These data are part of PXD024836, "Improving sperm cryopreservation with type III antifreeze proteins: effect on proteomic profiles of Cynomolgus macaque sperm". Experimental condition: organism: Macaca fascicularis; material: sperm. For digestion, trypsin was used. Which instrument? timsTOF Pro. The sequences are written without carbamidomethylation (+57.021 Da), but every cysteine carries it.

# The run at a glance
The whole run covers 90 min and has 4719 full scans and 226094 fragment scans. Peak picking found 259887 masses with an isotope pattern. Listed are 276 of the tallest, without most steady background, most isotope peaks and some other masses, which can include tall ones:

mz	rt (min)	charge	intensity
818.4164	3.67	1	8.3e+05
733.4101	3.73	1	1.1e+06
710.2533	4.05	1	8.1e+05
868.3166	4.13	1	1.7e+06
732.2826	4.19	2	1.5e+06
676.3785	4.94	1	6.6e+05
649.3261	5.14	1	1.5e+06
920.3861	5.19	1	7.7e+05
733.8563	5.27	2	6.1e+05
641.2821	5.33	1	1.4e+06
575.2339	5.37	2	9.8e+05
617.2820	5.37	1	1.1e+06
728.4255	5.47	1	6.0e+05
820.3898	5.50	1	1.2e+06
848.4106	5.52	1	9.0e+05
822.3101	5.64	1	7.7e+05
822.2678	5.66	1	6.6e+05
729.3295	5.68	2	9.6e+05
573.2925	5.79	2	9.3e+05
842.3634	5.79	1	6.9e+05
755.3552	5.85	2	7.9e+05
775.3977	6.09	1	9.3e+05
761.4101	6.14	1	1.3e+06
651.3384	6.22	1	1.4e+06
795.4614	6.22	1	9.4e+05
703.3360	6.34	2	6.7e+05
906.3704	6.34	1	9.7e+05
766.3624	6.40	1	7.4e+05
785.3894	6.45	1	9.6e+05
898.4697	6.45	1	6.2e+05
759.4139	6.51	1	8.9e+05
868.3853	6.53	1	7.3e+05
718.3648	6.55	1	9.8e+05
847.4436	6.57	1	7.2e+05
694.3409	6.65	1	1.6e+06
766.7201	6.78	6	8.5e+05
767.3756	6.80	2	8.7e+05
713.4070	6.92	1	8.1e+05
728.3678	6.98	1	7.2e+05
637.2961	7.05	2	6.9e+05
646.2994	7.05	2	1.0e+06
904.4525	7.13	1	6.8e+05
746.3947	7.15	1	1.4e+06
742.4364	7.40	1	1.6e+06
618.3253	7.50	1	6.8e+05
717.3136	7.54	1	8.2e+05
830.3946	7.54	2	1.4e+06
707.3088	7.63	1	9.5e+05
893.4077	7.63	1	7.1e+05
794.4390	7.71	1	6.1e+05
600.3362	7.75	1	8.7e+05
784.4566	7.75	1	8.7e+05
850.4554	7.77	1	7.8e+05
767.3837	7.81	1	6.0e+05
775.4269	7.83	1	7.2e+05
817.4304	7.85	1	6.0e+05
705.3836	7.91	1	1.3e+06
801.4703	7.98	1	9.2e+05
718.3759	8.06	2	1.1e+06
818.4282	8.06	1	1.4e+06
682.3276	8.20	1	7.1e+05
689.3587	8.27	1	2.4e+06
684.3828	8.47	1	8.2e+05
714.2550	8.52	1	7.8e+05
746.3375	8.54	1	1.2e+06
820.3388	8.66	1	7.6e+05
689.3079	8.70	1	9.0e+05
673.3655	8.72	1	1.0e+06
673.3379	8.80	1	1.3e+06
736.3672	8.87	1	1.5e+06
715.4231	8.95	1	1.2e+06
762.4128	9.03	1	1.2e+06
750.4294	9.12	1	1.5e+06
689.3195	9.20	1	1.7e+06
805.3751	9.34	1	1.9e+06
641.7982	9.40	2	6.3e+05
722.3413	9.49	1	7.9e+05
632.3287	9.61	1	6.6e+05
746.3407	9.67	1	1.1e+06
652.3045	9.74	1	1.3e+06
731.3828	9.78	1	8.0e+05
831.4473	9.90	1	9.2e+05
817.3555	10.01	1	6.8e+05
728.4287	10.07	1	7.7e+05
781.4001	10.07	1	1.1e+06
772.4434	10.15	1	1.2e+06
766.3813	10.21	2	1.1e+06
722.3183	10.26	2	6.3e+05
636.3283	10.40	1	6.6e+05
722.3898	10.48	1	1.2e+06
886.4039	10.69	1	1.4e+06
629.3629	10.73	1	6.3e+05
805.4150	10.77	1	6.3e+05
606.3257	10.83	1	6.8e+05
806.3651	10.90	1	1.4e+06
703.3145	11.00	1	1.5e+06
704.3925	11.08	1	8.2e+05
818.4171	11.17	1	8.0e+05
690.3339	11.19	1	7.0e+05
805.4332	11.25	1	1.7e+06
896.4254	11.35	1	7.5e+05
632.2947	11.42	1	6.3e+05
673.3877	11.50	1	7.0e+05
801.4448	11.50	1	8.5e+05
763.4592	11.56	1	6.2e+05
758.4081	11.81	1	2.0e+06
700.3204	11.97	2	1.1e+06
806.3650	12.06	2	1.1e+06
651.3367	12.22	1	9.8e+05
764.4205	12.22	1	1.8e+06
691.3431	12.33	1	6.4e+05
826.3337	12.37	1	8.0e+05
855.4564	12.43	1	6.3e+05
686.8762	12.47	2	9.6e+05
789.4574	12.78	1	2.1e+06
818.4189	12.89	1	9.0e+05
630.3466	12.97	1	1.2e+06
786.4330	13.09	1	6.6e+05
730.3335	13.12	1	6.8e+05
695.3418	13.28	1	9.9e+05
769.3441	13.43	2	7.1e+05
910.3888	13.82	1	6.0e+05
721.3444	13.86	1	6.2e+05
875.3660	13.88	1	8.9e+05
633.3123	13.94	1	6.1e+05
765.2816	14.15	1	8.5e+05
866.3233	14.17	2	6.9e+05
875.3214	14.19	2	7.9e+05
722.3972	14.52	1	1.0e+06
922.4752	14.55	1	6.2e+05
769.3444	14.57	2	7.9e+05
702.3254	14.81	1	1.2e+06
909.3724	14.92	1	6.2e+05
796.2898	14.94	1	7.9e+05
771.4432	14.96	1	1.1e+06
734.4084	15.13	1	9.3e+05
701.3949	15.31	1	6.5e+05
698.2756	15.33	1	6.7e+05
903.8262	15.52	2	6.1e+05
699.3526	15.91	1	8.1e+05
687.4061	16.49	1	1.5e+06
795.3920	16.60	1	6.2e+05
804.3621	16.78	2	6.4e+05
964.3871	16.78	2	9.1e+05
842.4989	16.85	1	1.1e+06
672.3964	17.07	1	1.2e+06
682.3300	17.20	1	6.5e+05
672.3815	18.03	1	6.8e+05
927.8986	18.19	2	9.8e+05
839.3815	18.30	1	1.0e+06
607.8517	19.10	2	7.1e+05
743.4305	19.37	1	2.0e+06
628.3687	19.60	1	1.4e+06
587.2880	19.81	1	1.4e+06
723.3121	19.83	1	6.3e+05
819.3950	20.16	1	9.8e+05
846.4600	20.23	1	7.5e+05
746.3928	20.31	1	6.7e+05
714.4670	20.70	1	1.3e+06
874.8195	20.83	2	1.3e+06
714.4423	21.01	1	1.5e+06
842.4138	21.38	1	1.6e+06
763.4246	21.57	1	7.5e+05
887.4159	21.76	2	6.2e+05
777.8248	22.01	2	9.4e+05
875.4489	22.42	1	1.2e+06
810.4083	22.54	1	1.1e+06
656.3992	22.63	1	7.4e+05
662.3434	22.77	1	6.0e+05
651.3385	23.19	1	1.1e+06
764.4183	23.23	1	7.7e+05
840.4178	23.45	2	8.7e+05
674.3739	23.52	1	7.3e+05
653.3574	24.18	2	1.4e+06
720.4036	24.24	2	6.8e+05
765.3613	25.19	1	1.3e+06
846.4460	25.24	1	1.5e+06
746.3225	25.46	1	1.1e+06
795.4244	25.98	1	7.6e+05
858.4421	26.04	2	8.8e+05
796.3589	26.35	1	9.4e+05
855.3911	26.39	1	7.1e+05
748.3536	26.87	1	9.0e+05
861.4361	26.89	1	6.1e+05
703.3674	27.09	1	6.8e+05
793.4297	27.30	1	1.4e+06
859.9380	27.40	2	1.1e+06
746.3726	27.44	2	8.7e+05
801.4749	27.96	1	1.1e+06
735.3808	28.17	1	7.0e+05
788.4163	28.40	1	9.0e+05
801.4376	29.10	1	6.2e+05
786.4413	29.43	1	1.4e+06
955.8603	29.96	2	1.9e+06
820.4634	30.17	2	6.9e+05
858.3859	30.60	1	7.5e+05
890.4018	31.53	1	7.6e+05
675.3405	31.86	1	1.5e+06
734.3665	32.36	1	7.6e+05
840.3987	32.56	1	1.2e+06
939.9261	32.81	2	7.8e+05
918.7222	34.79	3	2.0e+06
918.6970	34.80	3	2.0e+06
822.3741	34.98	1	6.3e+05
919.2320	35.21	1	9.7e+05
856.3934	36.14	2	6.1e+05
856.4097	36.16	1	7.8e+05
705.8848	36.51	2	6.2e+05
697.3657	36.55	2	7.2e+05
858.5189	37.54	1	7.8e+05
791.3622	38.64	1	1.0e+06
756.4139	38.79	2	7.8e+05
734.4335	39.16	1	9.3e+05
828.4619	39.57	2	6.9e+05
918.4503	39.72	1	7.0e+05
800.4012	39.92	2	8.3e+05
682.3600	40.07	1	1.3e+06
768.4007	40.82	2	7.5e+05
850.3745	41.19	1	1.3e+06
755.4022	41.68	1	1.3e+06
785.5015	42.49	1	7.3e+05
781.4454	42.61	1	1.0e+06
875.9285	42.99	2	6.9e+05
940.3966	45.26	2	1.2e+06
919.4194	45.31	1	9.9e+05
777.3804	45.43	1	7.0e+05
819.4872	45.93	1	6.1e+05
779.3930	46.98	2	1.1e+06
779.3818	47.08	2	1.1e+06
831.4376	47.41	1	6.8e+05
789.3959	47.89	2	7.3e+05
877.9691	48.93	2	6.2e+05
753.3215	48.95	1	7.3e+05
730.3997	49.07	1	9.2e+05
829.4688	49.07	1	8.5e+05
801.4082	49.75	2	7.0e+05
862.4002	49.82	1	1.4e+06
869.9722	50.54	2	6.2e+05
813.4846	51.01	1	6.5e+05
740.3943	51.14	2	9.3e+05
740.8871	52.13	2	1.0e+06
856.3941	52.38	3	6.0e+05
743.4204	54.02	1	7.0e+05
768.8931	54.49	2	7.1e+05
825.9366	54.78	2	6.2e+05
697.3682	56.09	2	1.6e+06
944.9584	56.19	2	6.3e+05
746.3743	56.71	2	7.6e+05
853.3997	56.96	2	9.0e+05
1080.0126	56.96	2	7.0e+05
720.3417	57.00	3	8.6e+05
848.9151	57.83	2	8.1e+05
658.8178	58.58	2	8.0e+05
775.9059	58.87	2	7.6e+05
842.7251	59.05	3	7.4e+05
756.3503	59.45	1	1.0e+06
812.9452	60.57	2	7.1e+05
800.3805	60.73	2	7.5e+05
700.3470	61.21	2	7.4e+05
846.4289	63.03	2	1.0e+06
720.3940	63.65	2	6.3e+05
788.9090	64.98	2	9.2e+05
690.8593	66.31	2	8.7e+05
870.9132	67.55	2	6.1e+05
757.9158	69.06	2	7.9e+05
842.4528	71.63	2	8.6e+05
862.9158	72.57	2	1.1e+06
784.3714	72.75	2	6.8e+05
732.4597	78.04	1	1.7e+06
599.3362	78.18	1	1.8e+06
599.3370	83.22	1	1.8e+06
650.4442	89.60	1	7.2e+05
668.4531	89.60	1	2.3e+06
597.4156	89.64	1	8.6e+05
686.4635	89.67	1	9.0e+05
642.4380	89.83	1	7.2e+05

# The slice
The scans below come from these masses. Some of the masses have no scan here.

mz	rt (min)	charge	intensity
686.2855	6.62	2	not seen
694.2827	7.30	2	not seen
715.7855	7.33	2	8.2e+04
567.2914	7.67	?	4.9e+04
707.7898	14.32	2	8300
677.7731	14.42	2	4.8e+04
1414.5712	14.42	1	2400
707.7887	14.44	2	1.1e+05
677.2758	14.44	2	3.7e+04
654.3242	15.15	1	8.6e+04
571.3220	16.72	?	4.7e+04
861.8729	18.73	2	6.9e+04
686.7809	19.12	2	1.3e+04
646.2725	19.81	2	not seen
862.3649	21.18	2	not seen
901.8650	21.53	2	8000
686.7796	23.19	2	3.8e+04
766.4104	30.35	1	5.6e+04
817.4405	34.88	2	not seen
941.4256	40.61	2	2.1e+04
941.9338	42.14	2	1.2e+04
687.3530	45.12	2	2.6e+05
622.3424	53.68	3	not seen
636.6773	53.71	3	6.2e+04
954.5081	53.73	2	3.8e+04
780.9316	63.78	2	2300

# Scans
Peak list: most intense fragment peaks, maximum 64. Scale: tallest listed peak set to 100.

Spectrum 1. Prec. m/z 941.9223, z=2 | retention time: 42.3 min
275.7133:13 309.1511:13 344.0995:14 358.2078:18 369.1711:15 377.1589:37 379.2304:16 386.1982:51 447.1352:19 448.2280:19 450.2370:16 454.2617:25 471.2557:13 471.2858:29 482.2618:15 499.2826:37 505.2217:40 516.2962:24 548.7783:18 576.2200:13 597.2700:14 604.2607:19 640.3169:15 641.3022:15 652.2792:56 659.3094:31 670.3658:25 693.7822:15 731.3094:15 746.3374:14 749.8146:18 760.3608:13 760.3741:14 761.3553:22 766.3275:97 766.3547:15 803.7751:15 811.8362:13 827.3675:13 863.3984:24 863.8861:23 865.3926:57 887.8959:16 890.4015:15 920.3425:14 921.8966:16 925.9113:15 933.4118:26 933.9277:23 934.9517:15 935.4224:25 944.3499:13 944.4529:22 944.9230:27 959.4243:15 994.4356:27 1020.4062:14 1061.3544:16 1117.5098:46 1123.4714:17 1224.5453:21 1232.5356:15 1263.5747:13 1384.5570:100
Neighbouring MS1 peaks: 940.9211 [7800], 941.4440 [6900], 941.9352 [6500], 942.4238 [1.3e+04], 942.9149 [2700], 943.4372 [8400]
Plausible peptides:
* SANLLCTEEVNFQN[+0.9840]DK	65%
* SANLLCTEEVNFQ[+0.9840]NDK	5%
The fragments leave the site open.
Interpreted peaks for the leading candidate:
| m/z | ion |
|---|---|
| 369.1711 | b4-NH3 |
| 377.1589 | y3 |
| 386.1982 | b4 |
| 471.2858 | a5 |
| 482.2618 | b5-NH3 |
| 499.2826 | b5 |
| 505.2217 | y4 |
| 604.2607 | y10-NH3 2+ |
| 641.3022 | b6-H2O |
| 652.2792 | y5 |
| 659.3094 | b6 |
| 760.3608 | b7 |
| 766.3275 | y6 |
| 865.3926 | y7 |
| 933.4118 | p-NH3 2+ |
| 994.4356 | y8 |
| 1117.5098 | b10 |
| 1123.4714 | y9 |
| 1384.5570 | y11 |

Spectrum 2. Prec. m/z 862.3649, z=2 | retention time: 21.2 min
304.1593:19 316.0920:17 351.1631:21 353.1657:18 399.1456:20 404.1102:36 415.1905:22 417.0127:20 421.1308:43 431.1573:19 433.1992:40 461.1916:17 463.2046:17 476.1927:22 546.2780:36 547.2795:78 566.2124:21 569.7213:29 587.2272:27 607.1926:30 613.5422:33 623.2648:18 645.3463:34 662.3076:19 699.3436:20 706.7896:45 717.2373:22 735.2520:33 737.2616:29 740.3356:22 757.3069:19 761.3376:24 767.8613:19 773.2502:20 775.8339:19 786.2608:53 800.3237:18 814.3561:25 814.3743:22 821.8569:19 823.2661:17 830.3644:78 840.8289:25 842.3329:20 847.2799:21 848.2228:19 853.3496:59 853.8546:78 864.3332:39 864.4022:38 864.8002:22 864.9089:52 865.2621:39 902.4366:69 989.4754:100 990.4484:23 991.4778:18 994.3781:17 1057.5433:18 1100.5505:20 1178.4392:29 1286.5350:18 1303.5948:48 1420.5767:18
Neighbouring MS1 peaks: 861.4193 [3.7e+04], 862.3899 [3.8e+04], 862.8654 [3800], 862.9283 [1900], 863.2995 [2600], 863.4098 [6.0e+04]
Plausible peptides:
* SDMSAN[+0.9840]QSQEVLEER	90%
* SDMSANQ[+0.9840]SQEVLEER	5%
The fragments leave the site open.
Interpreted peaks for the leading candidate:
| m/z | ion |
|---|---|
| 304.1593 | y2 |
| 316.0920 | b3-H2O |
| 415.1905 | y3-H2O |
| 421.1308 | b4 |
| 433.1992 | y3 |
| 546.2780 | y4 |
| 607.1926 | b6 |
| 645.3463 | y5 |
| 717.2373 | b7-H2O |
| 735.2520 | b7 |
| 761.3376 | y13 2+ |
| 853.3496 | p-H2O 2+ |
| 853.8546 | p-NH3 2+ |
| 902.4366 | y7 |
| 989.4754 | y8 |
| 1178.4392 | b11 |
| 1303.5948 | y11 |
| 1420.5767 | b13 |

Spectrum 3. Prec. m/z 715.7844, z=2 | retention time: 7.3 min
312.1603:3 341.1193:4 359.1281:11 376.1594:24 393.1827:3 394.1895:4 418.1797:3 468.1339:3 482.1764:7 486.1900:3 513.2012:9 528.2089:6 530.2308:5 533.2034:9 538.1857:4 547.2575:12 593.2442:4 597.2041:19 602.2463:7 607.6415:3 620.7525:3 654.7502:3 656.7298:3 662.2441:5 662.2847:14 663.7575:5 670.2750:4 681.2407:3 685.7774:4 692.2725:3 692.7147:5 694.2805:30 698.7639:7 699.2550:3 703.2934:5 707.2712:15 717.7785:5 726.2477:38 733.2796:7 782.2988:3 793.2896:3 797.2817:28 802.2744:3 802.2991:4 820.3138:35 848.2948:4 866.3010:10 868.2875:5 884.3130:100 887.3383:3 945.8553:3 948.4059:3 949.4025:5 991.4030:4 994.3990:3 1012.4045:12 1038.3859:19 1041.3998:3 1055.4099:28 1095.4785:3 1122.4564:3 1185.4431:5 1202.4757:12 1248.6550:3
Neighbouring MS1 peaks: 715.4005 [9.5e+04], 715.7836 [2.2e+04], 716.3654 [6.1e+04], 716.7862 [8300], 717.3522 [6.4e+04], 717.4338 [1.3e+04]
Plausible peptides:
* NNFK[+43.0058]SAEDCM[+15.9949]R	90%
Interpreted peaks:
| m/z | ion |
|---|---|
| 359.1281 | b3-NH3 |
| 376.1594 | b3 |
| 418.1797 | y3-CH4SO |
| 482.1764 | y3 |
| 528.2089 | y8 2+ |
| 530.2308 | b4-NH3 |
| 533.2034 | y4-CH4SO |
| 547.2575 | b4 |
| 597.2041 | y4 |
| 662.2441 | y5-CH4SO |
| 707.2712 | p-NH3 2+ |
| 726.2477 | y5 |
| 733.2796 | y6-CH4SO |
| 797.2817 | y6 |
| 820.3138 | y7-CH4SO |
| 866.3010 | y7-H2O |
| 884.3130 | y7 |
| 1038.3859 | y8-NH3 |
| 1055.4099 | y8 |
| 1185.4431 | y9-NH3 |
| 1202.4757 | y9 |

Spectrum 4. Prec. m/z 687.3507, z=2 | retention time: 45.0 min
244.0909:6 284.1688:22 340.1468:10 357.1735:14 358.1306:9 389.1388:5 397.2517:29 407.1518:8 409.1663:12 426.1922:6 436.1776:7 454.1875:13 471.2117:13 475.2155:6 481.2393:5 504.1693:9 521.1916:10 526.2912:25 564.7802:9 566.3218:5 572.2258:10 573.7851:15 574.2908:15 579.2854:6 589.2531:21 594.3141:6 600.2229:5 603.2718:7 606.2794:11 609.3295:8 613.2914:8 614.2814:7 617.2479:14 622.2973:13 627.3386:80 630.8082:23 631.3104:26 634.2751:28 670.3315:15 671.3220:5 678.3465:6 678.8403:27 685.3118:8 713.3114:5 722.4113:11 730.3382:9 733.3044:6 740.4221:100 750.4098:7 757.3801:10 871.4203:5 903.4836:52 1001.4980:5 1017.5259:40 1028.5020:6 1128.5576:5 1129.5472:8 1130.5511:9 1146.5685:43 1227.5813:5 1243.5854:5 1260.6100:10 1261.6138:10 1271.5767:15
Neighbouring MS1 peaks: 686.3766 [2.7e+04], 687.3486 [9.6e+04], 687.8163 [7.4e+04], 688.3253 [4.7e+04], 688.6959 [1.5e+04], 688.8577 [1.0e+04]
Plausible peptides:
* LNENYLTELHK	99%
Interpreted peaks:
| m/z | ion |
|---|---|
| 244.0909 | internal-NE |
| 284.1688 | y2 |
| 340.1468 | b3-NH3 |
| 357.1735 | b3 |
| 358.1306 | internal-NEN |
| 389.1388 | internal-ENY-H2O |
| 397.2517 | y3 |
| 407.1518 | internal-ENY |
| 454.1875 | b4-NH3 |
| 471.2117 | b4 |
| 521.1916 | internal-NENY |
| 526.2912 | y4 |
| 564.7802 | y9-H2O 2+ |
| 573.7851 | y9 2+ |
| 574.2908 | y9 2+ isotope |
| 606.2794 | a5 |
| 609.3295 | y5-H2O |
| 617.2479 | b5-NH3 |
| 622.2973 | y10-NH3 2+ |
| 627.3386 | y5 |
| 630.8082 | y10 2+ |
| 631.3104 | y10 2+ isotope |
| 634.2751 | b5 |
| 678.3465 | p-H2O 2+ |
| 678.8403 | p-NH3 2+ |
| 722.4113 | y6-H2O |
| 730.3382 | b6-NH3 |
| 740.4221 | y6 |
| 903.4836 | y7 |
| 1017.5259 | y8 |
| 1128.5576 | y9-H2O |
| 1129.5472 | y9-NH3 |
| 1130.5511 | y9-NH3 isotope |
| 1146.5685 | y9 |
| 1227.5813 | b10 |
| 1243.5854 | y10-NH3 |
| 1260.6100 | y10 |
| 1261.6138 | y10 isotope |

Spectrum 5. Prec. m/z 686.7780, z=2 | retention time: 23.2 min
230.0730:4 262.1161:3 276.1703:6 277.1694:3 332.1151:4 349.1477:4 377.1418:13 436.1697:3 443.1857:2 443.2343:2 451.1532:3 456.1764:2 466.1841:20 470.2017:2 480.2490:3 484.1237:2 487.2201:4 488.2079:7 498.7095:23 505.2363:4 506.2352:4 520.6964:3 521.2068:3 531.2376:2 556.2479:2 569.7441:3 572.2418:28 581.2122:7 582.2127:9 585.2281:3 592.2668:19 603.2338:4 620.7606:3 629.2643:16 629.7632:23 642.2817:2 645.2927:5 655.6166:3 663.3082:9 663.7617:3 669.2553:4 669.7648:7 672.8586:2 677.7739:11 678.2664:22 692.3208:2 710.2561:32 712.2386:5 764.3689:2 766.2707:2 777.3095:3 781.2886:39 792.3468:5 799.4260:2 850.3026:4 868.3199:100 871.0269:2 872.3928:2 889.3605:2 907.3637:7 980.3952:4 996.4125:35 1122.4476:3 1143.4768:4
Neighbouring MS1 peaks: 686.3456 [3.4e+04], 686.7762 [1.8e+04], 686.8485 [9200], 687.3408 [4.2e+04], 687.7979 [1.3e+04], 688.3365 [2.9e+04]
Plausible peptides:
* N[+0.9840]NFKSAEDCMR	95%
Interpreted peaks:
| m/z | ion |
|---|---|
| 230.0730 | b2 |
| 262.1161 | internal-NF |
| 276.1703 | internal-FK |
| 349.1477 | a3 |
| 377.1418 | b3 |
| 466.1841 | y3 |
| 487.2201 | b4-H2O |
| 488.2079 | b4-NH3 |
| 498.7095 | y8 2+ |
| 505.2363 | b4 |
| 572.2418 | y9 2+ |
| 581.2122 | y4 |
| 592.2668 | b5 |
| 620.7606 | y10-NH3 2+ |
| 629.2643 | y10 2+ |
| 629.7632 | y10 2+ isotope |
| 645.2927 | b6-H2O |
| 663.3082 | b6 |
| 677.7739 | p-H2O 2+ |
| 678.2664 | p-NH3 2+ |
| 710.2561 | y5 |
| 781.2886 | y6 |
| 792.3468 | b7 |
| 850.3026 | y7-H2O |
| 868.3199 | y7 |
| 889.3605 | b8-H2O |
| 907.3637 | b8 |
| 996.4125 | y8 |
| 1143.4768 | y9 |

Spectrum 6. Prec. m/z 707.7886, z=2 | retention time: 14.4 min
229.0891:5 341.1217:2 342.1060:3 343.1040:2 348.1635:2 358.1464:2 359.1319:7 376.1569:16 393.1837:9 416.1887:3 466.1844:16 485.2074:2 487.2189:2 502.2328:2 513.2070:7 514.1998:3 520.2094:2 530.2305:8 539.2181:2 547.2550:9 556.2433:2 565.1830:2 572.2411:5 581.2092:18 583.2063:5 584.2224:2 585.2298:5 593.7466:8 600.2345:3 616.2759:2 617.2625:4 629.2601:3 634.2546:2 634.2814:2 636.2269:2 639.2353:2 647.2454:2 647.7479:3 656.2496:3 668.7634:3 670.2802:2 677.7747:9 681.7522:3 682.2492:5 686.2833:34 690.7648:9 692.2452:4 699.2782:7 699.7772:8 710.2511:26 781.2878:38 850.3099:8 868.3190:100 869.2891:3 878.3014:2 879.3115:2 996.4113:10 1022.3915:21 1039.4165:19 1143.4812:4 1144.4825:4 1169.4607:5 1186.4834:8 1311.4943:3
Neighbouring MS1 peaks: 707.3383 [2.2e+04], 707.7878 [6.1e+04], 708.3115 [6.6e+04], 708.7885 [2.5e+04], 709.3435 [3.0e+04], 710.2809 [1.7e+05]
Compared with scan 3, the neutral mass is about 15.99 Da lighter. Shared peaks include scan 3's b3 and b4. Moved by the same mass: scan 3's y3 to 466.1844, y4 to 581.2092, y5 to 710.2511, y6 to 781.2878, y7 to 868.3190.
Plausible peptides:
* NNFK[+43.0058]SAEDCMR	90%
Interpreted peaks:
| m/z | ion |
|---|---|
| 229.0891 | b2 |
| 348.1635 | a3 |
| 358.1464 | b3-H2O |
| 359.1319 | b3-NH3 |
| 376.1569 | b3 |
| 466.1844 | y3 |
| 520.2094 | y8 2+ |
| 530.2305 | b4-NH3 |
| 547.2550 | b4 |
| 581.2092 | y4 |
| 585.2298 | y9-NH3 2+ |
| 593.7466 | y9 2+ |
| 616.2759 | b5-H2O |
| 617.2625 | b5-NH3 |
| 634.2814 | b5 |
| 692.2452 | y5-H2O |
| 699.2782 | p-NH3 2+ |
| 699.7772 | p-NH3 2+ isotope |
| 710.2511 | y5 |
| 781.2878 | y6 |
| 850.3099 | y7-H2O |
| 868.3190 | y7 |
| 1022.3915 | y8-NH3 |
| 1039.4165 | y8 |
| 1169.4607 | y9-NH3 |
| 1186.4834 | y9 |

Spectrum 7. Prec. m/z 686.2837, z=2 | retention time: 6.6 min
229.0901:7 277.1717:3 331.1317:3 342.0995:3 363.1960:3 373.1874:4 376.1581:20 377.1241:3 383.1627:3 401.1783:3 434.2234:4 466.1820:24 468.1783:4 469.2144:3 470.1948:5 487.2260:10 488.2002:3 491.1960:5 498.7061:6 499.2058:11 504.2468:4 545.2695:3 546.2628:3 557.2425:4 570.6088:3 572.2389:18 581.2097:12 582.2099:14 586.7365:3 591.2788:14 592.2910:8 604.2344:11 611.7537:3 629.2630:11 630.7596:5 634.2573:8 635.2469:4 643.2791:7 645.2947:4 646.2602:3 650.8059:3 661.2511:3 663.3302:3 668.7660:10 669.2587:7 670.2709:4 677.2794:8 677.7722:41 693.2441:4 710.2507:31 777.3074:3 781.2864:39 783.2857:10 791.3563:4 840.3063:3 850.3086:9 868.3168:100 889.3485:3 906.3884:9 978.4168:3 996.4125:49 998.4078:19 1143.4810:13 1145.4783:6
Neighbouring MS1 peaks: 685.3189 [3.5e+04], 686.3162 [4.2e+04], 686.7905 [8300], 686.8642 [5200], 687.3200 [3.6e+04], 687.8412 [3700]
Relative to scan 5, this peptide measures about 0.99 Da lighter. Shared peaks include scan 5's y5, y6, y7, y8, y8 2+, y9, y9 2+ and y10 2+. Moved by the same mass: scan 5's b2 to 229.0901, b3 to 376.1581, b4 to 504.2468, b5 to 591.2788, b7 to 791.3563.
Plausible peptides:
* NNFKSAEDCMR	99%
Interpreted peaks:
| m/z | ion |
|---|---|
| 229.0901 | b2 |
| 363.1960 | internal-FKS |
| 376.1581 | b3 |
| 466.1820 | y3 |
| 487.2260 | b4-NH3 |
| 498.7061 | y8 2+ |
| 504.2468 | b4 |
| 572.2389 | y9 2+ |
| 581.2097 | y4 |
| 591.2788 | b5 |
| 629.2630 | y10 2+ |
| 645.2947 | b6-NH3 |
| 677.2794 | p-H2O 2+ |
| 677.7722 | p-NH3 2+ |
| 710.2507 | y5 |
| 781.2864 | y6 |
| 791.3563 | b7 |
| 850.3086 | y7-H2O |
| 868.3168 | y7 |
| 889.3485 | b8-NH3 |
| 906.3884 | b8 |
| 978.4168 | y8-H2O |
| 996.4125 | y8 |
| 1143.4810 | y9 |

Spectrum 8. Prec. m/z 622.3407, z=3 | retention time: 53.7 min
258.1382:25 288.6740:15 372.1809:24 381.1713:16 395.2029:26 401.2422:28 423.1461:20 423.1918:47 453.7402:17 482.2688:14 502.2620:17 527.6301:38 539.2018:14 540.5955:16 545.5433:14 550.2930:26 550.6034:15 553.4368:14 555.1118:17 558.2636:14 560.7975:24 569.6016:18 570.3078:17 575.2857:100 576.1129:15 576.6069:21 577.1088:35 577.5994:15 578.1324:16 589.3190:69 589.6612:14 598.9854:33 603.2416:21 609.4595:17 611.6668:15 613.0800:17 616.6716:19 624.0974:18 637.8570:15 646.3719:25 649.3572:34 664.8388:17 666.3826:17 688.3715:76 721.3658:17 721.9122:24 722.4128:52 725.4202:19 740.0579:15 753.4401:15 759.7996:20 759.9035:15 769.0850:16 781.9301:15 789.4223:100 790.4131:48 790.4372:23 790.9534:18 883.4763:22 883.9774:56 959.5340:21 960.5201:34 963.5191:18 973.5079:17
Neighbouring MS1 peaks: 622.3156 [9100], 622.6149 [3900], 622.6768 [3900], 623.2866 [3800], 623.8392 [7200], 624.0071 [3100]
Plausible peptides:
* VGEHILKEGLTIWNQK	99%
Interpreted peaks:
| m/z | ion |
|---|---|
| 258.1382 | a3 |
| 372.1809 | y3-NH3 |
| 395.2029 | a4 |
| 423.1918 | b4 |
| 482.2688 | b9 2+ |
| 558.2636 | y4-NH3 |
| 575.2857 | y4 |
| 589.3190 | b11 2+ |
| 616.6716 | p-NH3 3+ |
| 649.3572 | b6 |
| 688.3715 | y5 |
| 721.9122 | y12 2+ |
| 781.9301 | y13-NH3 2+ |
| 789.4223 | y6 |
| 790.4372 | y13 2+ |
| 883.4763 | y15 2+ |
| 959.5340 | y8 |
| 963.5191 | b9 |

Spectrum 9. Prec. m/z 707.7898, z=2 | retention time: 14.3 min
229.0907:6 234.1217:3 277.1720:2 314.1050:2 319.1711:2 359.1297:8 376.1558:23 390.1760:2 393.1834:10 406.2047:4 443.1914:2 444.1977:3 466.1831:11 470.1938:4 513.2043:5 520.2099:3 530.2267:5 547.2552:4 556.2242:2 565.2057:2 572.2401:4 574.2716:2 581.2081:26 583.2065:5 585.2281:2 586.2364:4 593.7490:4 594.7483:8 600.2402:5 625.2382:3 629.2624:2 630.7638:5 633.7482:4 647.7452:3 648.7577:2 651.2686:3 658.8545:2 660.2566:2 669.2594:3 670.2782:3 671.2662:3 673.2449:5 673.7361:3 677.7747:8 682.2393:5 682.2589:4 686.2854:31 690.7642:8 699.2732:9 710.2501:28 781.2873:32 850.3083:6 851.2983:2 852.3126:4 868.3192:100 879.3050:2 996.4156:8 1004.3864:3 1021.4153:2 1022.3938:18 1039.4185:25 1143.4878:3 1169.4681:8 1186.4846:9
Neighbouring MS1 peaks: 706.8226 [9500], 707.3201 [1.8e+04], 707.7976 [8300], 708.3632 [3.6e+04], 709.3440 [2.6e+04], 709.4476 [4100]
Same precursor as scan 6 and at about the same time. Shared peaks include scan 6's y4, y5, y6, y7, y8, y8 2+, y9 and y9 2+.
Plausible peptides:
* NNFK[+43.0058]SAEDCMR	90%
Interpreted peaks:
| m/z | ion |
|---|---|
| 229.0907 | b2 |
| 319.1711 | internal-FK[+43.0058] |
| 359.1297 | b3-NH3 |
| 376.1558 | b3 |
| 406.2047 | internal-FK[+43.0058]S |
| 466.1831 | y3 |
| 520.2099 | y8 2+ |
| 530.2267 | b4-NH3 |
| 547.2552 | b4 |
| 581.2081 | y4 |
| 585.2281 | y9-NH3 2+ |
| 593.7490 | y9 2+ |
| 699.2732 | p-NH3 2+ |
| 710.2501 | y5 |
| 781.2873 | y6 |
| 850.3083 | y7-H2O |
| 851.2983 | y7-NH3 |
| 868.3192 | y7 |
| 1021.4153 | y8-H2O |
| 1022.3938 | y8-NH3 |
| 1039.4185 | y8 |
| 1169.4681 | y9-NH3 |
| 1186.4846 | y9 |

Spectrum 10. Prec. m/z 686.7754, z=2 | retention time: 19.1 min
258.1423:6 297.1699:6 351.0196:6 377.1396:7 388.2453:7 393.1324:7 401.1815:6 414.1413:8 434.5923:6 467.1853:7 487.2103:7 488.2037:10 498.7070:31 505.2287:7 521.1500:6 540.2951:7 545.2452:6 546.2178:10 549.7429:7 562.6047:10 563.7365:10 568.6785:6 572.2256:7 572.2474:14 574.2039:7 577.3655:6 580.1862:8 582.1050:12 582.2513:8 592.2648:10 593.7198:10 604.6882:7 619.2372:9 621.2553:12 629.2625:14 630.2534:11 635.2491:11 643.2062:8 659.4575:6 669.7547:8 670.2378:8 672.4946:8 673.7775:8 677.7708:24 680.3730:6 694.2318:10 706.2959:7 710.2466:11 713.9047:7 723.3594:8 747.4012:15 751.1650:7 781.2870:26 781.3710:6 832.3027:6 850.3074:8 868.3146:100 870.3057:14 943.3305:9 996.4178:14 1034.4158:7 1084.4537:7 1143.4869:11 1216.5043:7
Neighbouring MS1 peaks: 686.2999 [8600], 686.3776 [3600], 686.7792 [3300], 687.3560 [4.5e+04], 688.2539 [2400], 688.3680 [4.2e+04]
Same precursor as scan 5, but 4 min earlier. The peaks in common include scan 5's y5, y6, y7, y8, y8 2+, y9, y9 2+ and y10 2+.
Plausible peptides:
* N[+0.9840]NFKSAEDCMR	95%
Interpreted peaks:
| m/z | ion |
|---|---|
| 377.1396 | b3 |
| 488.2037 | b4-NH3 |
| 498.7070 | y8 2+ |
| 505.2287 | b4 |
| 563.7365 | y9-NH3 2+ |
| 572.2474 | y9 2+ |
| 592.2648 | b5 |
| 629.2625 | y10 2+ |
| 677.7708 | p-H2O 2+ |
| 710.2466 | y5 |
| 781.2870 | y6 |
| 850.3074 | y7-H2O |
| 868.3146 | y7 |
| 996.4178 | y8 |
| 1143.4869 | y9 |

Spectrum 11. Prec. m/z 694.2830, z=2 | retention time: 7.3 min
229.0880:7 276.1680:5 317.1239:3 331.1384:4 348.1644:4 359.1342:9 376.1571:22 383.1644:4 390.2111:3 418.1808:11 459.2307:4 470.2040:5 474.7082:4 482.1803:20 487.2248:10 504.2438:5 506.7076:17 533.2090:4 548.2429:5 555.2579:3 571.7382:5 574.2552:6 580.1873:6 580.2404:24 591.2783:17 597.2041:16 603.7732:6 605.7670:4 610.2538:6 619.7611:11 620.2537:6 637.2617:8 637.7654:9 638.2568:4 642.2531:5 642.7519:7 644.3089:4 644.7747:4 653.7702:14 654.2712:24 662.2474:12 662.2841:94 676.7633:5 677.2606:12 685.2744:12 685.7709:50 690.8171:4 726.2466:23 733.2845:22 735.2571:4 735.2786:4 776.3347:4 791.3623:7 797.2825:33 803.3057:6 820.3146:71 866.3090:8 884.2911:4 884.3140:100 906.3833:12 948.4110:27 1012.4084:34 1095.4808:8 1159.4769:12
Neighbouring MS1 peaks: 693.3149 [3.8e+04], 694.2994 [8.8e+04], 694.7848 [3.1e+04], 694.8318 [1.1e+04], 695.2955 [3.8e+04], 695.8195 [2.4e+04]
Compared with scan 7, the neutral mass is about 16.00 Da heavier. The peaks in common include that scan's b2, b3, b5, b7 and b8. Shifted by that mass: that scan's y3 to 482.1803, y4 to 597.2041, y5 to 726.2466, y6 to 797.2825, y7 to 884.3140.
Plausible peptides:
* NNFKSAEDCM[+15.9949]R	99%
Interpreted peaks:
| m/z | ion |
|---|---|
| 229.0880 | b2 |
| 276.1680 | internal-FK |
| 348.1644 | a3 |
| 359.1342 | b3-NH3 |
| 376.1571 | b3 |
| 390.2111 | internal-NFK |
| 418.1808 | y3-CH4SO |
| 474.7082 | y8-CH4SO 2+ |
| 482.1803 | y3 |
| 487.2248 | b4-NH3 |
| 506.7076 | y8 2+ |
| 533.2090 | y4-CH4SO |
| 548.2429 | y9-CH4SO 2+ |
| 574.2552 | b5-NH3 |
| 580.2404 | y9 2+ |
| 591.2783 | b5 |
| 597.2041 | y4 |
| 637.2617 | y10 2+ |
| 637.7654 | y10 2+ isotope |
| 644.3089 | b6-H2O |
| 662.2474 | y5-CH4SO |
| 662.2841 | p-CH4SO 2+ |
| 685.2744 | p-H2O 2+ |
| 685.7709 | p-NH3 2+ |
| 726.2466 | y5 |
| 733.2845 | y6-CH4SO |
| 791.3623 | b7 |
| 797.2825 | y6 |
| 820.3146 | y7-CH4SO |
| 866.3090 | y7-H2O |
| 884.3140 | y7 |
| 906.3833 | b8 |
| 948.4110 | y8-CH4SO |
| 1012.4084 | y8 |
| 1095.4808 | y9-CH4SO |
| 1159.4769 | y9 |

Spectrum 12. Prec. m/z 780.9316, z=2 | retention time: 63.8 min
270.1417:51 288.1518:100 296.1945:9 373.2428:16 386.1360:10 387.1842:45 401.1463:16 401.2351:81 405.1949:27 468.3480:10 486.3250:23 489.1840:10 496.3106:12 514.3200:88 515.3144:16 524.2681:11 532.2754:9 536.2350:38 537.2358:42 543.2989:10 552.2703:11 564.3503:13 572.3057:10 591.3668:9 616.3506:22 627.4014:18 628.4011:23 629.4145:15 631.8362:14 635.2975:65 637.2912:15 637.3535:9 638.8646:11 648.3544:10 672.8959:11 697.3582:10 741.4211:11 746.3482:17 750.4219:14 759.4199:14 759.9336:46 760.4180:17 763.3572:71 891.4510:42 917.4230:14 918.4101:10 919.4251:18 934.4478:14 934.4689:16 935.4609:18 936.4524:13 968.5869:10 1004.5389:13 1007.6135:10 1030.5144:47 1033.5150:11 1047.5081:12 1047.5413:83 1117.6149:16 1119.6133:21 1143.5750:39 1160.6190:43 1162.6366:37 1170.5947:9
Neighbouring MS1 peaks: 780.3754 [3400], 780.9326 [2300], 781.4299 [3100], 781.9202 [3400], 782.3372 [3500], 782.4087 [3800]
Plausible peptides:
* SSLIILK[+43.0058]QVMEEK	90%
Interpreted peaks:
| m/z | ion |
|---|---|
| 270.1417 | b3-H2O |
| 288.1518 | b3 |
| 373.2428 | a4 |
| 387.1842 | y3-H2O |
| 401.2351 | b4 |
| 405.1949 | y3 |
| 486.3250 | a5 |
| 496.3106 | b5-H2O |
| 514.3200 | b5 |
| 524.2681 | y8 2+ |
| 536.2350 | y4 |
| 572.3057 | y9-NH3 2+ |
| 627.4014 | b6 |
| 635.2975 | y5 |
| 637.3535 | y10 2+ |
| 763.3572 | y6 |
| 917.4230 | y7-NH3 |
| 934.4689 | y7 |
| 1007.6135 | b9-H2O |
| 1030.5144 | y8-NH3 |
| 1047.5413 | y8 |
| 1143.5750 | y9-NH3 |
| 1160.6190 | y9 |

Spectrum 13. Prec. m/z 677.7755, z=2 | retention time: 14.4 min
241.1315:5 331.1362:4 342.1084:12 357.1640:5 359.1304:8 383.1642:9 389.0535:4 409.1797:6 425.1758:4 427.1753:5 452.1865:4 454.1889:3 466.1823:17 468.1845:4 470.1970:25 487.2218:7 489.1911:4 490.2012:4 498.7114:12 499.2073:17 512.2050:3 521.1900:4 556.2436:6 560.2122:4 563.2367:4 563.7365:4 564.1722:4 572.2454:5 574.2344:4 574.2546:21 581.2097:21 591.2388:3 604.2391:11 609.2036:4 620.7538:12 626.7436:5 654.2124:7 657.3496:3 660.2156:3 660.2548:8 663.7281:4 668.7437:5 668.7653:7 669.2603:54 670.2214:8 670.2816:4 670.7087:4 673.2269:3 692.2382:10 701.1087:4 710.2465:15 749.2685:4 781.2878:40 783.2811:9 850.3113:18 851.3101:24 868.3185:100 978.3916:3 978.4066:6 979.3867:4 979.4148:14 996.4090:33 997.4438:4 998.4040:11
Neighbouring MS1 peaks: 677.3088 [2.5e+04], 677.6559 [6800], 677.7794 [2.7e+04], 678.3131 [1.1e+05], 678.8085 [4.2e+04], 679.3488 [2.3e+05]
Relative to scan 7, this peptide measures about 17.02 Da lighter. Recurring here: that scan's y3, y4, y5, y6, y7, y8, y8 2+ and y9 2+. Moved by the same mass, divided by the ion's charge: scan 7's b4 to 487.2218, b5 to 574.2546, y10 2+ to 620.7538.
Plausible peptides:
* NN[-17.0265]FKSAEDCMR	65%
* N[-17.0265]NFKSAEDCMR	10%
The fragments leave the site open.
Interpreted peaks for the leading candidate:
| m/z | ion |
|---|---|
| 331.1362 | a3 |
| 342.1084 | b3-NH3 |
| 359.1304 | b3 |
| 466.1823 | y3 |
| 470.1970 | b4-NH3 |
| 487.2218 | b4 |
| 490.2012 | y8-NH3 2+ |
| 498.7114 | y8 2+ |
| 556.2436 | b5-H2O |
| 563.2367 | y9-H2O 2+ |
| 563.7365 | y9-NH3 2+ |
| 564.1722 | y4-NH3 |
| 572.2454 | y9 2+ |
| 574.2546 | b5 |
| 581.2097 | y4 |
| 620.7538 | y10 2+ |
| 668.7653 | p-H2O 2+ |
| 669.2603 | p-NH3 2+ |
| 692.2382 | y5-H2O |
| 710.2465 | y5 |
| 781.2878 | y6 |
| 850.3113 | y7-H2O |
| 868.3185 | y7 |
| 978.4066 | y8-H2O |
| 979.3867 | y8-NH3 |
| 996.4090 | y8 |

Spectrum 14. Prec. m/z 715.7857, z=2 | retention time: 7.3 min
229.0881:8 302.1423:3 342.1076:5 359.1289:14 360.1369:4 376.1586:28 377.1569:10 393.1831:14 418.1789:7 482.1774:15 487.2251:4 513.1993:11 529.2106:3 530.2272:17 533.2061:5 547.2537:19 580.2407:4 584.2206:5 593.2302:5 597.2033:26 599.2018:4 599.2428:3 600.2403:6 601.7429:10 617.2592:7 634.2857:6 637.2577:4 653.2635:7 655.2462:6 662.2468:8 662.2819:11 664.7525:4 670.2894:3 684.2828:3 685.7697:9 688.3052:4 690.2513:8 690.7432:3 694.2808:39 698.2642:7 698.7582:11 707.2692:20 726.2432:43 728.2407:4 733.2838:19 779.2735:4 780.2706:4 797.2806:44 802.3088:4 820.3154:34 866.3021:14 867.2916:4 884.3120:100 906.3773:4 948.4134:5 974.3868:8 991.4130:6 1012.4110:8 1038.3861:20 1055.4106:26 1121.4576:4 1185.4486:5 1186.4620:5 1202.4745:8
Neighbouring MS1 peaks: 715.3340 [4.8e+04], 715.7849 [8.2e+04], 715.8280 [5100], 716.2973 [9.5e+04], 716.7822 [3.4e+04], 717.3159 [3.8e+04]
The same precursor as scan 3 and at about the same time. Shared peaks include that scan's b4, y3, y4, y5, y6, y7, y8 and y9.
Plausible peptides:
* NNFK[+43.0058]SAEDCM[+15.9949]R	90%
Interpreted peaks:
| m/z | ion |
|---|---|
| 229.0881 | b2 |
| 359.1289 | b3-NH3 |
| 376.1586 | b3 |
| 418.1789 | y3-CH4SO |
| 482.1774 | y3 |
| 530.2272 | b4-NH3 |
| 533.2061 | y4-CH4SO |
| 547.2537 | b4 |
| 593.2302 | y9-NH3 2+ |
| 597.2033 | y4 |
| 601.7429 | y9 2+ |
| 617.2592 | b5-NH3 |
| 634.2857 | b5 |
| 662.2468 | y5-CH4SO |
| 707.2692 | p-NH3 2+ |
| 726.2432 | y5 |
| 733.2838 | y6-CH4SO |
| 779.2735 | y6-H2O |
| 797.2806 | y6 |
| 820.3154 | y7-CH4SO |
| 866.3021 | y7-H2O |
| 867.2916 | y7-NH3 |
| 884.3120 | y7 |
| 991.4130 | y8-CH4SO |
| 1038.3861 | y8-NH3 |
| 1055.4106 | y8 |
| 1185.4486 | y9-NH3 |
| 1186.4620 | y9-NH3 isotope |
| 1202.4745 | y9 |

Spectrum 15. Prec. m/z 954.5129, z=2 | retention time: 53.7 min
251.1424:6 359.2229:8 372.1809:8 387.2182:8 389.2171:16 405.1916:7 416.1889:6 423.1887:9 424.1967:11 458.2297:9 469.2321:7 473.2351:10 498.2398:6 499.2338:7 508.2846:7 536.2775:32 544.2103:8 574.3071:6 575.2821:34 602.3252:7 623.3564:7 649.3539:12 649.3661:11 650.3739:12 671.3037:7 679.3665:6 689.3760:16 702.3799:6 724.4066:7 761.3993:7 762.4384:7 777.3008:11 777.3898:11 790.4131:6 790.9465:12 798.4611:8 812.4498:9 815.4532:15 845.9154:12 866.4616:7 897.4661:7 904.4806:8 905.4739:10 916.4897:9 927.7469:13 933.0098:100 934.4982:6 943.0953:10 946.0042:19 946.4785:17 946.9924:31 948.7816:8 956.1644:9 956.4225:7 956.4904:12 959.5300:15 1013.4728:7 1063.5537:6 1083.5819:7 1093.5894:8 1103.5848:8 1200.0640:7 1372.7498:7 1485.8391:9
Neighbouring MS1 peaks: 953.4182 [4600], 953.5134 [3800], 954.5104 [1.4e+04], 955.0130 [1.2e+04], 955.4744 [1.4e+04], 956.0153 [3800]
Plausible peptides:
* VGEHILK[+43.0058]EGLTIWNQK	40%
Interpreted peaks:
| m/z | ion |
|---|---|
| 372.1809 | y3-NH3 |
| 389.2171 | y3 |
| 405.1916 | b4-H2O |
| 508.2846 | a5 |
| 536.2775 | b5 |
| 602.3252 | b11-NH3 2+ |
| 649.3661 | b6 |
| 946.0042 | p-NH3 2+ |
| 959.5300 | y8 |
| 1372.7498 | y11 |
| 1485.8391 | y12 |

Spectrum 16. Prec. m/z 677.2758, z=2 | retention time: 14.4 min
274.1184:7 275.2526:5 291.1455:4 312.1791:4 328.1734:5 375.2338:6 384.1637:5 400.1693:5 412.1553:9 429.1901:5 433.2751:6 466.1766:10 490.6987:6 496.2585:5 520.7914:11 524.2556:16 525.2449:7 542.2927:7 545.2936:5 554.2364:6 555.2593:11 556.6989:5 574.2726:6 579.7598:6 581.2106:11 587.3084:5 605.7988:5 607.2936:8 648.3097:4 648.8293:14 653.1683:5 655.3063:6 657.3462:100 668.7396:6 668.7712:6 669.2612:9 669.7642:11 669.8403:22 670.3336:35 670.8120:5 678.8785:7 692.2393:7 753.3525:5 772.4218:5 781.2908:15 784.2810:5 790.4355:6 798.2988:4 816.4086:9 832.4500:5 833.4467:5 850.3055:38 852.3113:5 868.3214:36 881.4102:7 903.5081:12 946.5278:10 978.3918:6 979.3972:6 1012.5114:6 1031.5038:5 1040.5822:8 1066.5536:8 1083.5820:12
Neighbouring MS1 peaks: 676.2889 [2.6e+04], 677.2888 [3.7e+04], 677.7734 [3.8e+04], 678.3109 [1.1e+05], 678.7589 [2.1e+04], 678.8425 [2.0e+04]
Plausible peptides: unknown

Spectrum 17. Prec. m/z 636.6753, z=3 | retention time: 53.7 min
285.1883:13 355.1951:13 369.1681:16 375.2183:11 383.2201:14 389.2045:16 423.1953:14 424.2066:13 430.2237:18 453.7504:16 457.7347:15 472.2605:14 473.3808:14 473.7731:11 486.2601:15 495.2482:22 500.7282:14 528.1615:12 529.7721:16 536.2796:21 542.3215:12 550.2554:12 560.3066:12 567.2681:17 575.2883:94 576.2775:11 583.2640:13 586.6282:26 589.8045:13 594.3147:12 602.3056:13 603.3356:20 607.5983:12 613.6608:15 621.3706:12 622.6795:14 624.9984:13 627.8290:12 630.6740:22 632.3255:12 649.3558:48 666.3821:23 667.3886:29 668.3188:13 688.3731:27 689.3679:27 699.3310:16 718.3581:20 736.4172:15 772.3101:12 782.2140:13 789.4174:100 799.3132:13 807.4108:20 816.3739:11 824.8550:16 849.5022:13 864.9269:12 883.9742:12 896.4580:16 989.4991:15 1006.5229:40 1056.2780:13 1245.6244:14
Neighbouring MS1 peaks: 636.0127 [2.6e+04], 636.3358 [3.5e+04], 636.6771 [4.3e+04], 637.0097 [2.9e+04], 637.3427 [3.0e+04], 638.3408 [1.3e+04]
Plausible peptides:
* VGEHILK[+43.0058]EGLTIWNQK	40%
Interpreted peaks:
| m/z | ion |
|---|---|
| 423.1953 | b4 |
| 495.2482 | b9-NH3 2+ |
| 536.2796 | b5 |
| 560.3066 | b10 2+ |
| 575.2883 | y4 |
| 621.3706 | a6 |
| 630.6740 | p-H2O 3+ |
| 649.3558 | b6 |
| 688.3731 | y5 |
| 789.4174 | y6 |
| 896.4580 | y15-NH3 2+ |
| 989.4991 | b9-NH3 |
| 1006.5229 | b9 |

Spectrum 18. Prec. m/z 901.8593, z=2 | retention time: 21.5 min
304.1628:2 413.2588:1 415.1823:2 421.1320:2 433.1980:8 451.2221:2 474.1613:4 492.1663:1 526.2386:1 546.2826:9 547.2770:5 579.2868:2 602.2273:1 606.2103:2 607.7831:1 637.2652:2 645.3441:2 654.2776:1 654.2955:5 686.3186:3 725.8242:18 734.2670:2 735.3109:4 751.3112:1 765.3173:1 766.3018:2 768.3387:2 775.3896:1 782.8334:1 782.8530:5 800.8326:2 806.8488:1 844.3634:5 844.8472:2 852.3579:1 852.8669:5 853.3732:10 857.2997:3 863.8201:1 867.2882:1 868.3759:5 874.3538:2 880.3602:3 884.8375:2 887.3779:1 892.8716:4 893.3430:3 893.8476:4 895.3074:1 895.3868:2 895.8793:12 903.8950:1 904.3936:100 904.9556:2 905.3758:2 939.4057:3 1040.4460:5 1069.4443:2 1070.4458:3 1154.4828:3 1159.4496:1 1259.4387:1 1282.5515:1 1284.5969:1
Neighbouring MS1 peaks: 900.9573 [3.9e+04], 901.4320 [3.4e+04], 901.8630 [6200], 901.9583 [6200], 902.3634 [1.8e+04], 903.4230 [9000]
Relative to scan 2, this peptide measures about 78.99 Da heavier. Recurring here: scan 2's b4, y2, y3, y4 and y5. Shifted by that mass, divided by the ion's charge: that scan's y13 2+ to 800.8326.
Plausible peptides:
* SDMSANQS[+79.9663]QEVLEER	95%
Interpreted peaks:
| m/z | ion |
|---|---|
| 304.1628 | y2 |
| 415.1823 | y3-H2O |
| 421.1320 | b4 |
| 433.1980 | y3 |
| 474.1613 | b5-H2O |
| 492.1663 | b5 |
| 546.2826 | y4 |
| 606.2103 | b6 |
| 645.3441 | y5 |
| 686.3186 | y12-H3PO4 2+ |
| 734.2670 | b7 |
| 735.3109 | y12 2+ |
| 800.8326 | y13 2+ |
| 852.8669 | p-H3PO4 2+ |
| 893.3430 | p-NH3 2+ |
| 893.8476 | p-NH3 2+ isotope |
| 1069.4443 | y8 |
| 1159.4496 | b11-H3PO4 |
| 1284.5969 | y11-H3PO4 |

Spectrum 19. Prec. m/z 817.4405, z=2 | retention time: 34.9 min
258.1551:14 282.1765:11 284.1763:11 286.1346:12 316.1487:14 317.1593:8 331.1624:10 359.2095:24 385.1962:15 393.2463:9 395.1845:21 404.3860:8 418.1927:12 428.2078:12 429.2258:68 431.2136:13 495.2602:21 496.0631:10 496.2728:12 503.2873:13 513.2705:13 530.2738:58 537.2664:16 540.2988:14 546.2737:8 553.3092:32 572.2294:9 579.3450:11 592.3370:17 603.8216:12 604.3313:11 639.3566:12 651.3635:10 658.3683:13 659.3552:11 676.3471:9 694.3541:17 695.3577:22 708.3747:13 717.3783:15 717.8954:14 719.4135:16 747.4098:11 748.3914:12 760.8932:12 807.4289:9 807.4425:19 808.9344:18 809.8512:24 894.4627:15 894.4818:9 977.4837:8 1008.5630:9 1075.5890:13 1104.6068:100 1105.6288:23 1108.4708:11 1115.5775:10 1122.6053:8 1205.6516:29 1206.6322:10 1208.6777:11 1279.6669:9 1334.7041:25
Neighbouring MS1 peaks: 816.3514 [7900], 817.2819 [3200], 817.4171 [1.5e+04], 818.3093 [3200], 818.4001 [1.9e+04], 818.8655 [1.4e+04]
Plausible peptides:
* LSVETPLSIQAHPNK	99%
Interpreted peaks:
| m/z | ion |
|---|---|
| 282.1765 | b3-H2O |
| 316.1487 | internal-SVE |
| 429.2258 | b4 |
| 495.2602 | y4 |
| 530.2738 | b5 |
| 659.3552 | y12-NH3 2+ |
| 694.3541 | y6 |
| 708.3747 | y13-H2O 2+ |
| 717.3783 | y13 2+ |
| 760.8932 | y14 2+ |
| 807.4425 | y7 |
| 808.9344 | p-NH3 2+ |
| 894.4818 | y8 |
| 1104.6068 | y10 |
| 1122.6053 | b11-NH3 |
| 1205.6516 | y11 |
| 1334.7041 | y12 |

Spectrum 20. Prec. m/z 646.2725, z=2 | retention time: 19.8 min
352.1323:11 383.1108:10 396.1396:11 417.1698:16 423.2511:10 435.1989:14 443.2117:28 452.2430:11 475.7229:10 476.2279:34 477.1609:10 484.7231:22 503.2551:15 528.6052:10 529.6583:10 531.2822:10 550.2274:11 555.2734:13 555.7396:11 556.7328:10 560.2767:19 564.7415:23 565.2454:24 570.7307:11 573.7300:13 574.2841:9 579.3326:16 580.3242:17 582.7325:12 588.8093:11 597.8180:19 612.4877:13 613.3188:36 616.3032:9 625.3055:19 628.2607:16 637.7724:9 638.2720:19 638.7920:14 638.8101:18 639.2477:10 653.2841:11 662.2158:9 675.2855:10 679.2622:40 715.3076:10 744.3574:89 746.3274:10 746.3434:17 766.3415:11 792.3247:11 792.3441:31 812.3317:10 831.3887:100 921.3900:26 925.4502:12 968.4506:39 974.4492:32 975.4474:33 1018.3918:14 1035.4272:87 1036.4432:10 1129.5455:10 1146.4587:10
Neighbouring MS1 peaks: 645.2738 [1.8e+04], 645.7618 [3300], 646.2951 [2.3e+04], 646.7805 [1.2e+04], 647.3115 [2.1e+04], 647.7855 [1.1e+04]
Plausible peptides:
* YCHSMGIMHR	99%
Interpreted peaks:
| m/z | ion |
|---|---|
| 443.2117 | y3 |
| 475.7229 | y8-H2O 2+ |
| 484.7231 | y8 2+ |
| 555.7396 | y9-H2O 2+ |
| 564.7415 | y9 2+ |
| 565.2454 | y9 2+ isotope |
| 613.3188 | y5 |
| 744.3574 | y6 |
| 831.3887 | y7 |
| 968.4506 | y8 |

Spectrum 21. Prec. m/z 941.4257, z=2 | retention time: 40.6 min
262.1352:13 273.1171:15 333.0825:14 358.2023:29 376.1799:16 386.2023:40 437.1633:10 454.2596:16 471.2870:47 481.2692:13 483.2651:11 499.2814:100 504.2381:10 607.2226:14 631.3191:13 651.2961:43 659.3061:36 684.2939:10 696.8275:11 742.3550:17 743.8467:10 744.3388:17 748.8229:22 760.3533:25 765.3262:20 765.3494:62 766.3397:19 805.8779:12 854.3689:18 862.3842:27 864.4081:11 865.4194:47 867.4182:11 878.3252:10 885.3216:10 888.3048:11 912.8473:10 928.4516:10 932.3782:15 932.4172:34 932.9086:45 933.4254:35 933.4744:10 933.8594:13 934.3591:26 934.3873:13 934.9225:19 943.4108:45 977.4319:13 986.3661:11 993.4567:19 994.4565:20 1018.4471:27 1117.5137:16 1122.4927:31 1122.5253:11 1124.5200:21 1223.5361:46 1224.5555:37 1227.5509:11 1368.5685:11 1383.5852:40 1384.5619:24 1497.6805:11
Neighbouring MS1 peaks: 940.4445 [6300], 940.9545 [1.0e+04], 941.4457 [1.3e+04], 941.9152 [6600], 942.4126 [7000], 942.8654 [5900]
Plausible peptides:
* SANLLCTEEVNFQNDK	99%
Interpreted peaks:
| m/z | ion |
|---|---|
| 262.1352 | y2 |
| 273.1171 | b3 |
| 376.1799 | y3 |
| 386.2023 | b4 |
| 471.2870 | a5 |
| 481.2692 | b5-H2O |
| 499.2814 | b5 |
| 504.2381 | y4 |
| 631.3191 | a6 |
| 651.2961 | y5 |
| 659.3061 | b6 |
| 742.3550 | b7-H2O |
| 748.8229 | y12 2+ |
| 760.3533 | b7 |
| 765.3494 | y6 |
| 862.3842 | y14 2+ |
| 864.4081 | y7 |
| 932.4172 | p-H2O 2+ |
| 932.9086 | p-NH3 2+ |
| 993.4567 | y8 |
| 994.4565 | y8 isotope |
| 1018.4471 | b9 |
| 1117.5137 | b10 |
| 1122.4927 | y9 |
| 1223.5361 | y10 |
| 1383.5852 | y11 |

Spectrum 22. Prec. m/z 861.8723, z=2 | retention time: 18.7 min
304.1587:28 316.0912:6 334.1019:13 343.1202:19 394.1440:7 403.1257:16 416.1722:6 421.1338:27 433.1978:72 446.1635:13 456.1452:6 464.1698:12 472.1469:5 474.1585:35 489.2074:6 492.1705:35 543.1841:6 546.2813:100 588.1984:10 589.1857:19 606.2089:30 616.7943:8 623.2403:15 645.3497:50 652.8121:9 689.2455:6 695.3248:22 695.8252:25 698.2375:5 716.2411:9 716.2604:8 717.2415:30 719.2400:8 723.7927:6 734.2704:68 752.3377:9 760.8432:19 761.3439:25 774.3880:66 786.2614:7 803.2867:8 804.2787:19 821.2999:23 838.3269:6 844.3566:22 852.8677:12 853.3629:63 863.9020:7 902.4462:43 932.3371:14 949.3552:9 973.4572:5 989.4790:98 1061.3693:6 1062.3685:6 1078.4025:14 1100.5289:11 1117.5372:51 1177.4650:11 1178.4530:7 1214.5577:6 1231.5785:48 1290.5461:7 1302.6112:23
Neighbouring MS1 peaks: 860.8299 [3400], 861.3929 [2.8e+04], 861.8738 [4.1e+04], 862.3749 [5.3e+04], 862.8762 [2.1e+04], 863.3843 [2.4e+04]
Compared with scan 2, the neutral mass is about 0.99 Da lighter. The peaks in common include that scan's b4, y2, y3, y4, y5, y7 and y8. Moved by the same mass, divided by the ion's charge: scan 2's b6 to 606.2089, b7 to 734.2704, b11 to 1177.4650, y11 to 1302.6112, y13 2+ to 760.8432.
Plausible peptides:
* SDMSANQSQEVLEER	99%
Interpreted peaks:
| m/z | ion |
|---|---|
| 304.1587 | y2 |
| 316.0912 | b3-H2O |
| 334.1019 | b3 |
| 403.1257 | b4-H2O |
| 416.1722 | y3-NH3 |
| 421.1338 | b4 |
| 433.1978 | y3 |
| 474.1585 | b5-H2O |
| 492.1705 | b5 |
| 546.2813 | y4 |
| 588.1984 | b6-H2O |
| 589.1857 | b6-NH3 |
| 606.2089 | b6 |
| 645.3497 | y5 |
| 695.3248 | y12 2+ |
| 695.8252 | y12 2+ isotope |
| 716.2604 | b7-H2O |
| 717.2415 | b7-NH3 |
| 734.2704 | b7 |
| 752.3377 | y13-NH3 2+ |
| 760.8432 | y13 2+ |
| 761.3439 | y13 2+ isotope |
| 774.3880 | y6 |
| 803.2867 | b8-H2O |
| 804.2787 | b8-NH3 |
| 821.2999 | b8 |
| 852.8677 | p-H2O 2+ |
| 853.3629 | p-NH3 2+ |
| 902.4462 | y7 |
| 932.3371 | b9-NH3 |
| 949.3552 | b9 |
| 989.4790 | y8 |
| 1061.3693 | b10-NH3 |
| 1062.3685 | b10-NH3 isotope |
| 1078.4025 | b10 |
| 1117.5372 | y9 |
| 1177.4650 | b11 |
| 1214.5577 | y10-NH3 |
| 1231.5785 | y10 |
| 1290.5461 | b12 |
| 1302.6112 | y11 |

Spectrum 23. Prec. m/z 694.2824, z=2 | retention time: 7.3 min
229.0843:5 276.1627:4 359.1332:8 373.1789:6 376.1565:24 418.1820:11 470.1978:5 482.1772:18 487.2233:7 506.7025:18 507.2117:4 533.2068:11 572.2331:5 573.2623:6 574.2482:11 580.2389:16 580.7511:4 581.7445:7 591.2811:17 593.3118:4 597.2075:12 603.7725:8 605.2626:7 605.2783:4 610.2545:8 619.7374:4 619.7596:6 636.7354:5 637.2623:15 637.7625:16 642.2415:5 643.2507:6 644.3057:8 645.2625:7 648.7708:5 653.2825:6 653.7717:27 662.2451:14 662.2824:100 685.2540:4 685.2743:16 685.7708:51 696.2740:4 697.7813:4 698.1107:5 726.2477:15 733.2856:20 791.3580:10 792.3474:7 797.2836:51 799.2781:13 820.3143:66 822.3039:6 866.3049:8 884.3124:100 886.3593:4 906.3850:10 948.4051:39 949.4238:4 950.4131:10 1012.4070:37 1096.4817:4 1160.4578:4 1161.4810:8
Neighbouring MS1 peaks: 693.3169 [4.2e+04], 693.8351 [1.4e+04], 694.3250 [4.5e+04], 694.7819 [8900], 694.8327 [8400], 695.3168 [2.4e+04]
The same precursor as scan 11 and at about the same time. Recurring here: that scan's y4, y5, y6, y7, y8, y8 2+, y9 2+ and y10 2+.
Plausible peptides:
* NNFKSAEDCM[+15.9949]R	99%
Interpreted peaks:
| m/z | ion |
|---|---|
| 359.1332 | b3-NH3 |
| 376.1565 | b3 |
| 418.1820 | y3-CH4SO |
| 482.1772 | y3 |
| 487.2233 | b4-NH3 |
| 506.7025 | y8 2+ |
| 533.2068 | y4-CH4SO |
| 574.2482 | b5-NH3 |
| 580.2389 | y9 2+ |
| 591.2811 | b5 |
| 597.2075 | y4 |
| 605.2626 | y10-CH4SO 2+ |
| 637.2623 | y10 2+ |
| 637.7625 | y10 2+ isotope |
| 644.3057 | b6-H2O |
| 662.2451 | y5-CH4SO |
| 662.2824 | p-CH4SO 2+ |
| 685.2743 | p-H2O 2+ |
| 685.7708 | p-NH3 2+ |
| 726.2477 | y5 |
| 733.2856 | y6-CH4SO |
| 791.3580 | b7 |
| 797.2836 | y6 |
| 820.3143 | y7-CH4SO |
| 866.3049 | y7-H2O |
| 884.3124 | y7 |
| 906.3850 | b8 |
| 948.4051 | y8-CH4SO |
| 1012.4070 | y8 |

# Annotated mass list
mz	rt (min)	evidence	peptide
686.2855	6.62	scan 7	NNFKSAEDCMR
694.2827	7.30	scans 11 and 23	NNFKSAEDCM[+15.9949]R
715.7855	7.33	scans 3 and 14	NNFK[+43.0058]SAEDCM[+15.9949]R
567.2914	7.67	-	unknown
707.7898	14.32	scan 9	NNFK[+43.0058]SAEDCMR
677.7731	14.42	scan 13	NN[-17.0265]FKSAEDCMR (uncertain)
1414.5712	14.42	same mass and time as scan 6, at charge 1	NNFK[+43.0058]SAEDCMR
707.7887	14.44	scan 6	NNFK[+43.0058]SAEDCMR
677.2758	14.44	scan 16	unknown
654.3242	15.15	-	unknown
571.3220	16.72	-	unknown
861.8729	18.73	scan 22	SDMSANQSQEVLEER
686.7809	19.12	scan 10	N[+0.9840]NFKSAEDCMR
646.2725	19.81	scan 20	YCHSMGIMHR
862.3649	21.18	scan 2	SDMSAN[+0.9840]QSQEVLEER (site uncertain)
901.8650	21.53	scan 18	SDMSANQS[+79.9663]QEVLEER
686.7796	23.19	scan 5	N[+0.9840]NFKSAEDCMR
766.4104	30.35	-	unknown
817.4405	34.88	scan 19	LSVETPLSIQAHPNK
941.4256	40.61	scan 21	SANLLCTEEVNFQNDK
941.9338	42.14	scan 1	SANLLCTEEVNFQN[+0.9840]DK (uncertain)
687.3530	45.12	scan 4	LNENYLTELHK
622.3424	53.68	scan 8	VGEHILKEGLTIWNQK
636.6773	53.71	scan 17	VGEHILK[+43.0058]EGLTIWNQK (only a guess)
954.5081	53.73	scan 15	VGEHILK[+43.0058]EGLTIWNQK (only a guess)
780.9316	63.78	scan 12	SSLIILK[+43.0058]QVMEEK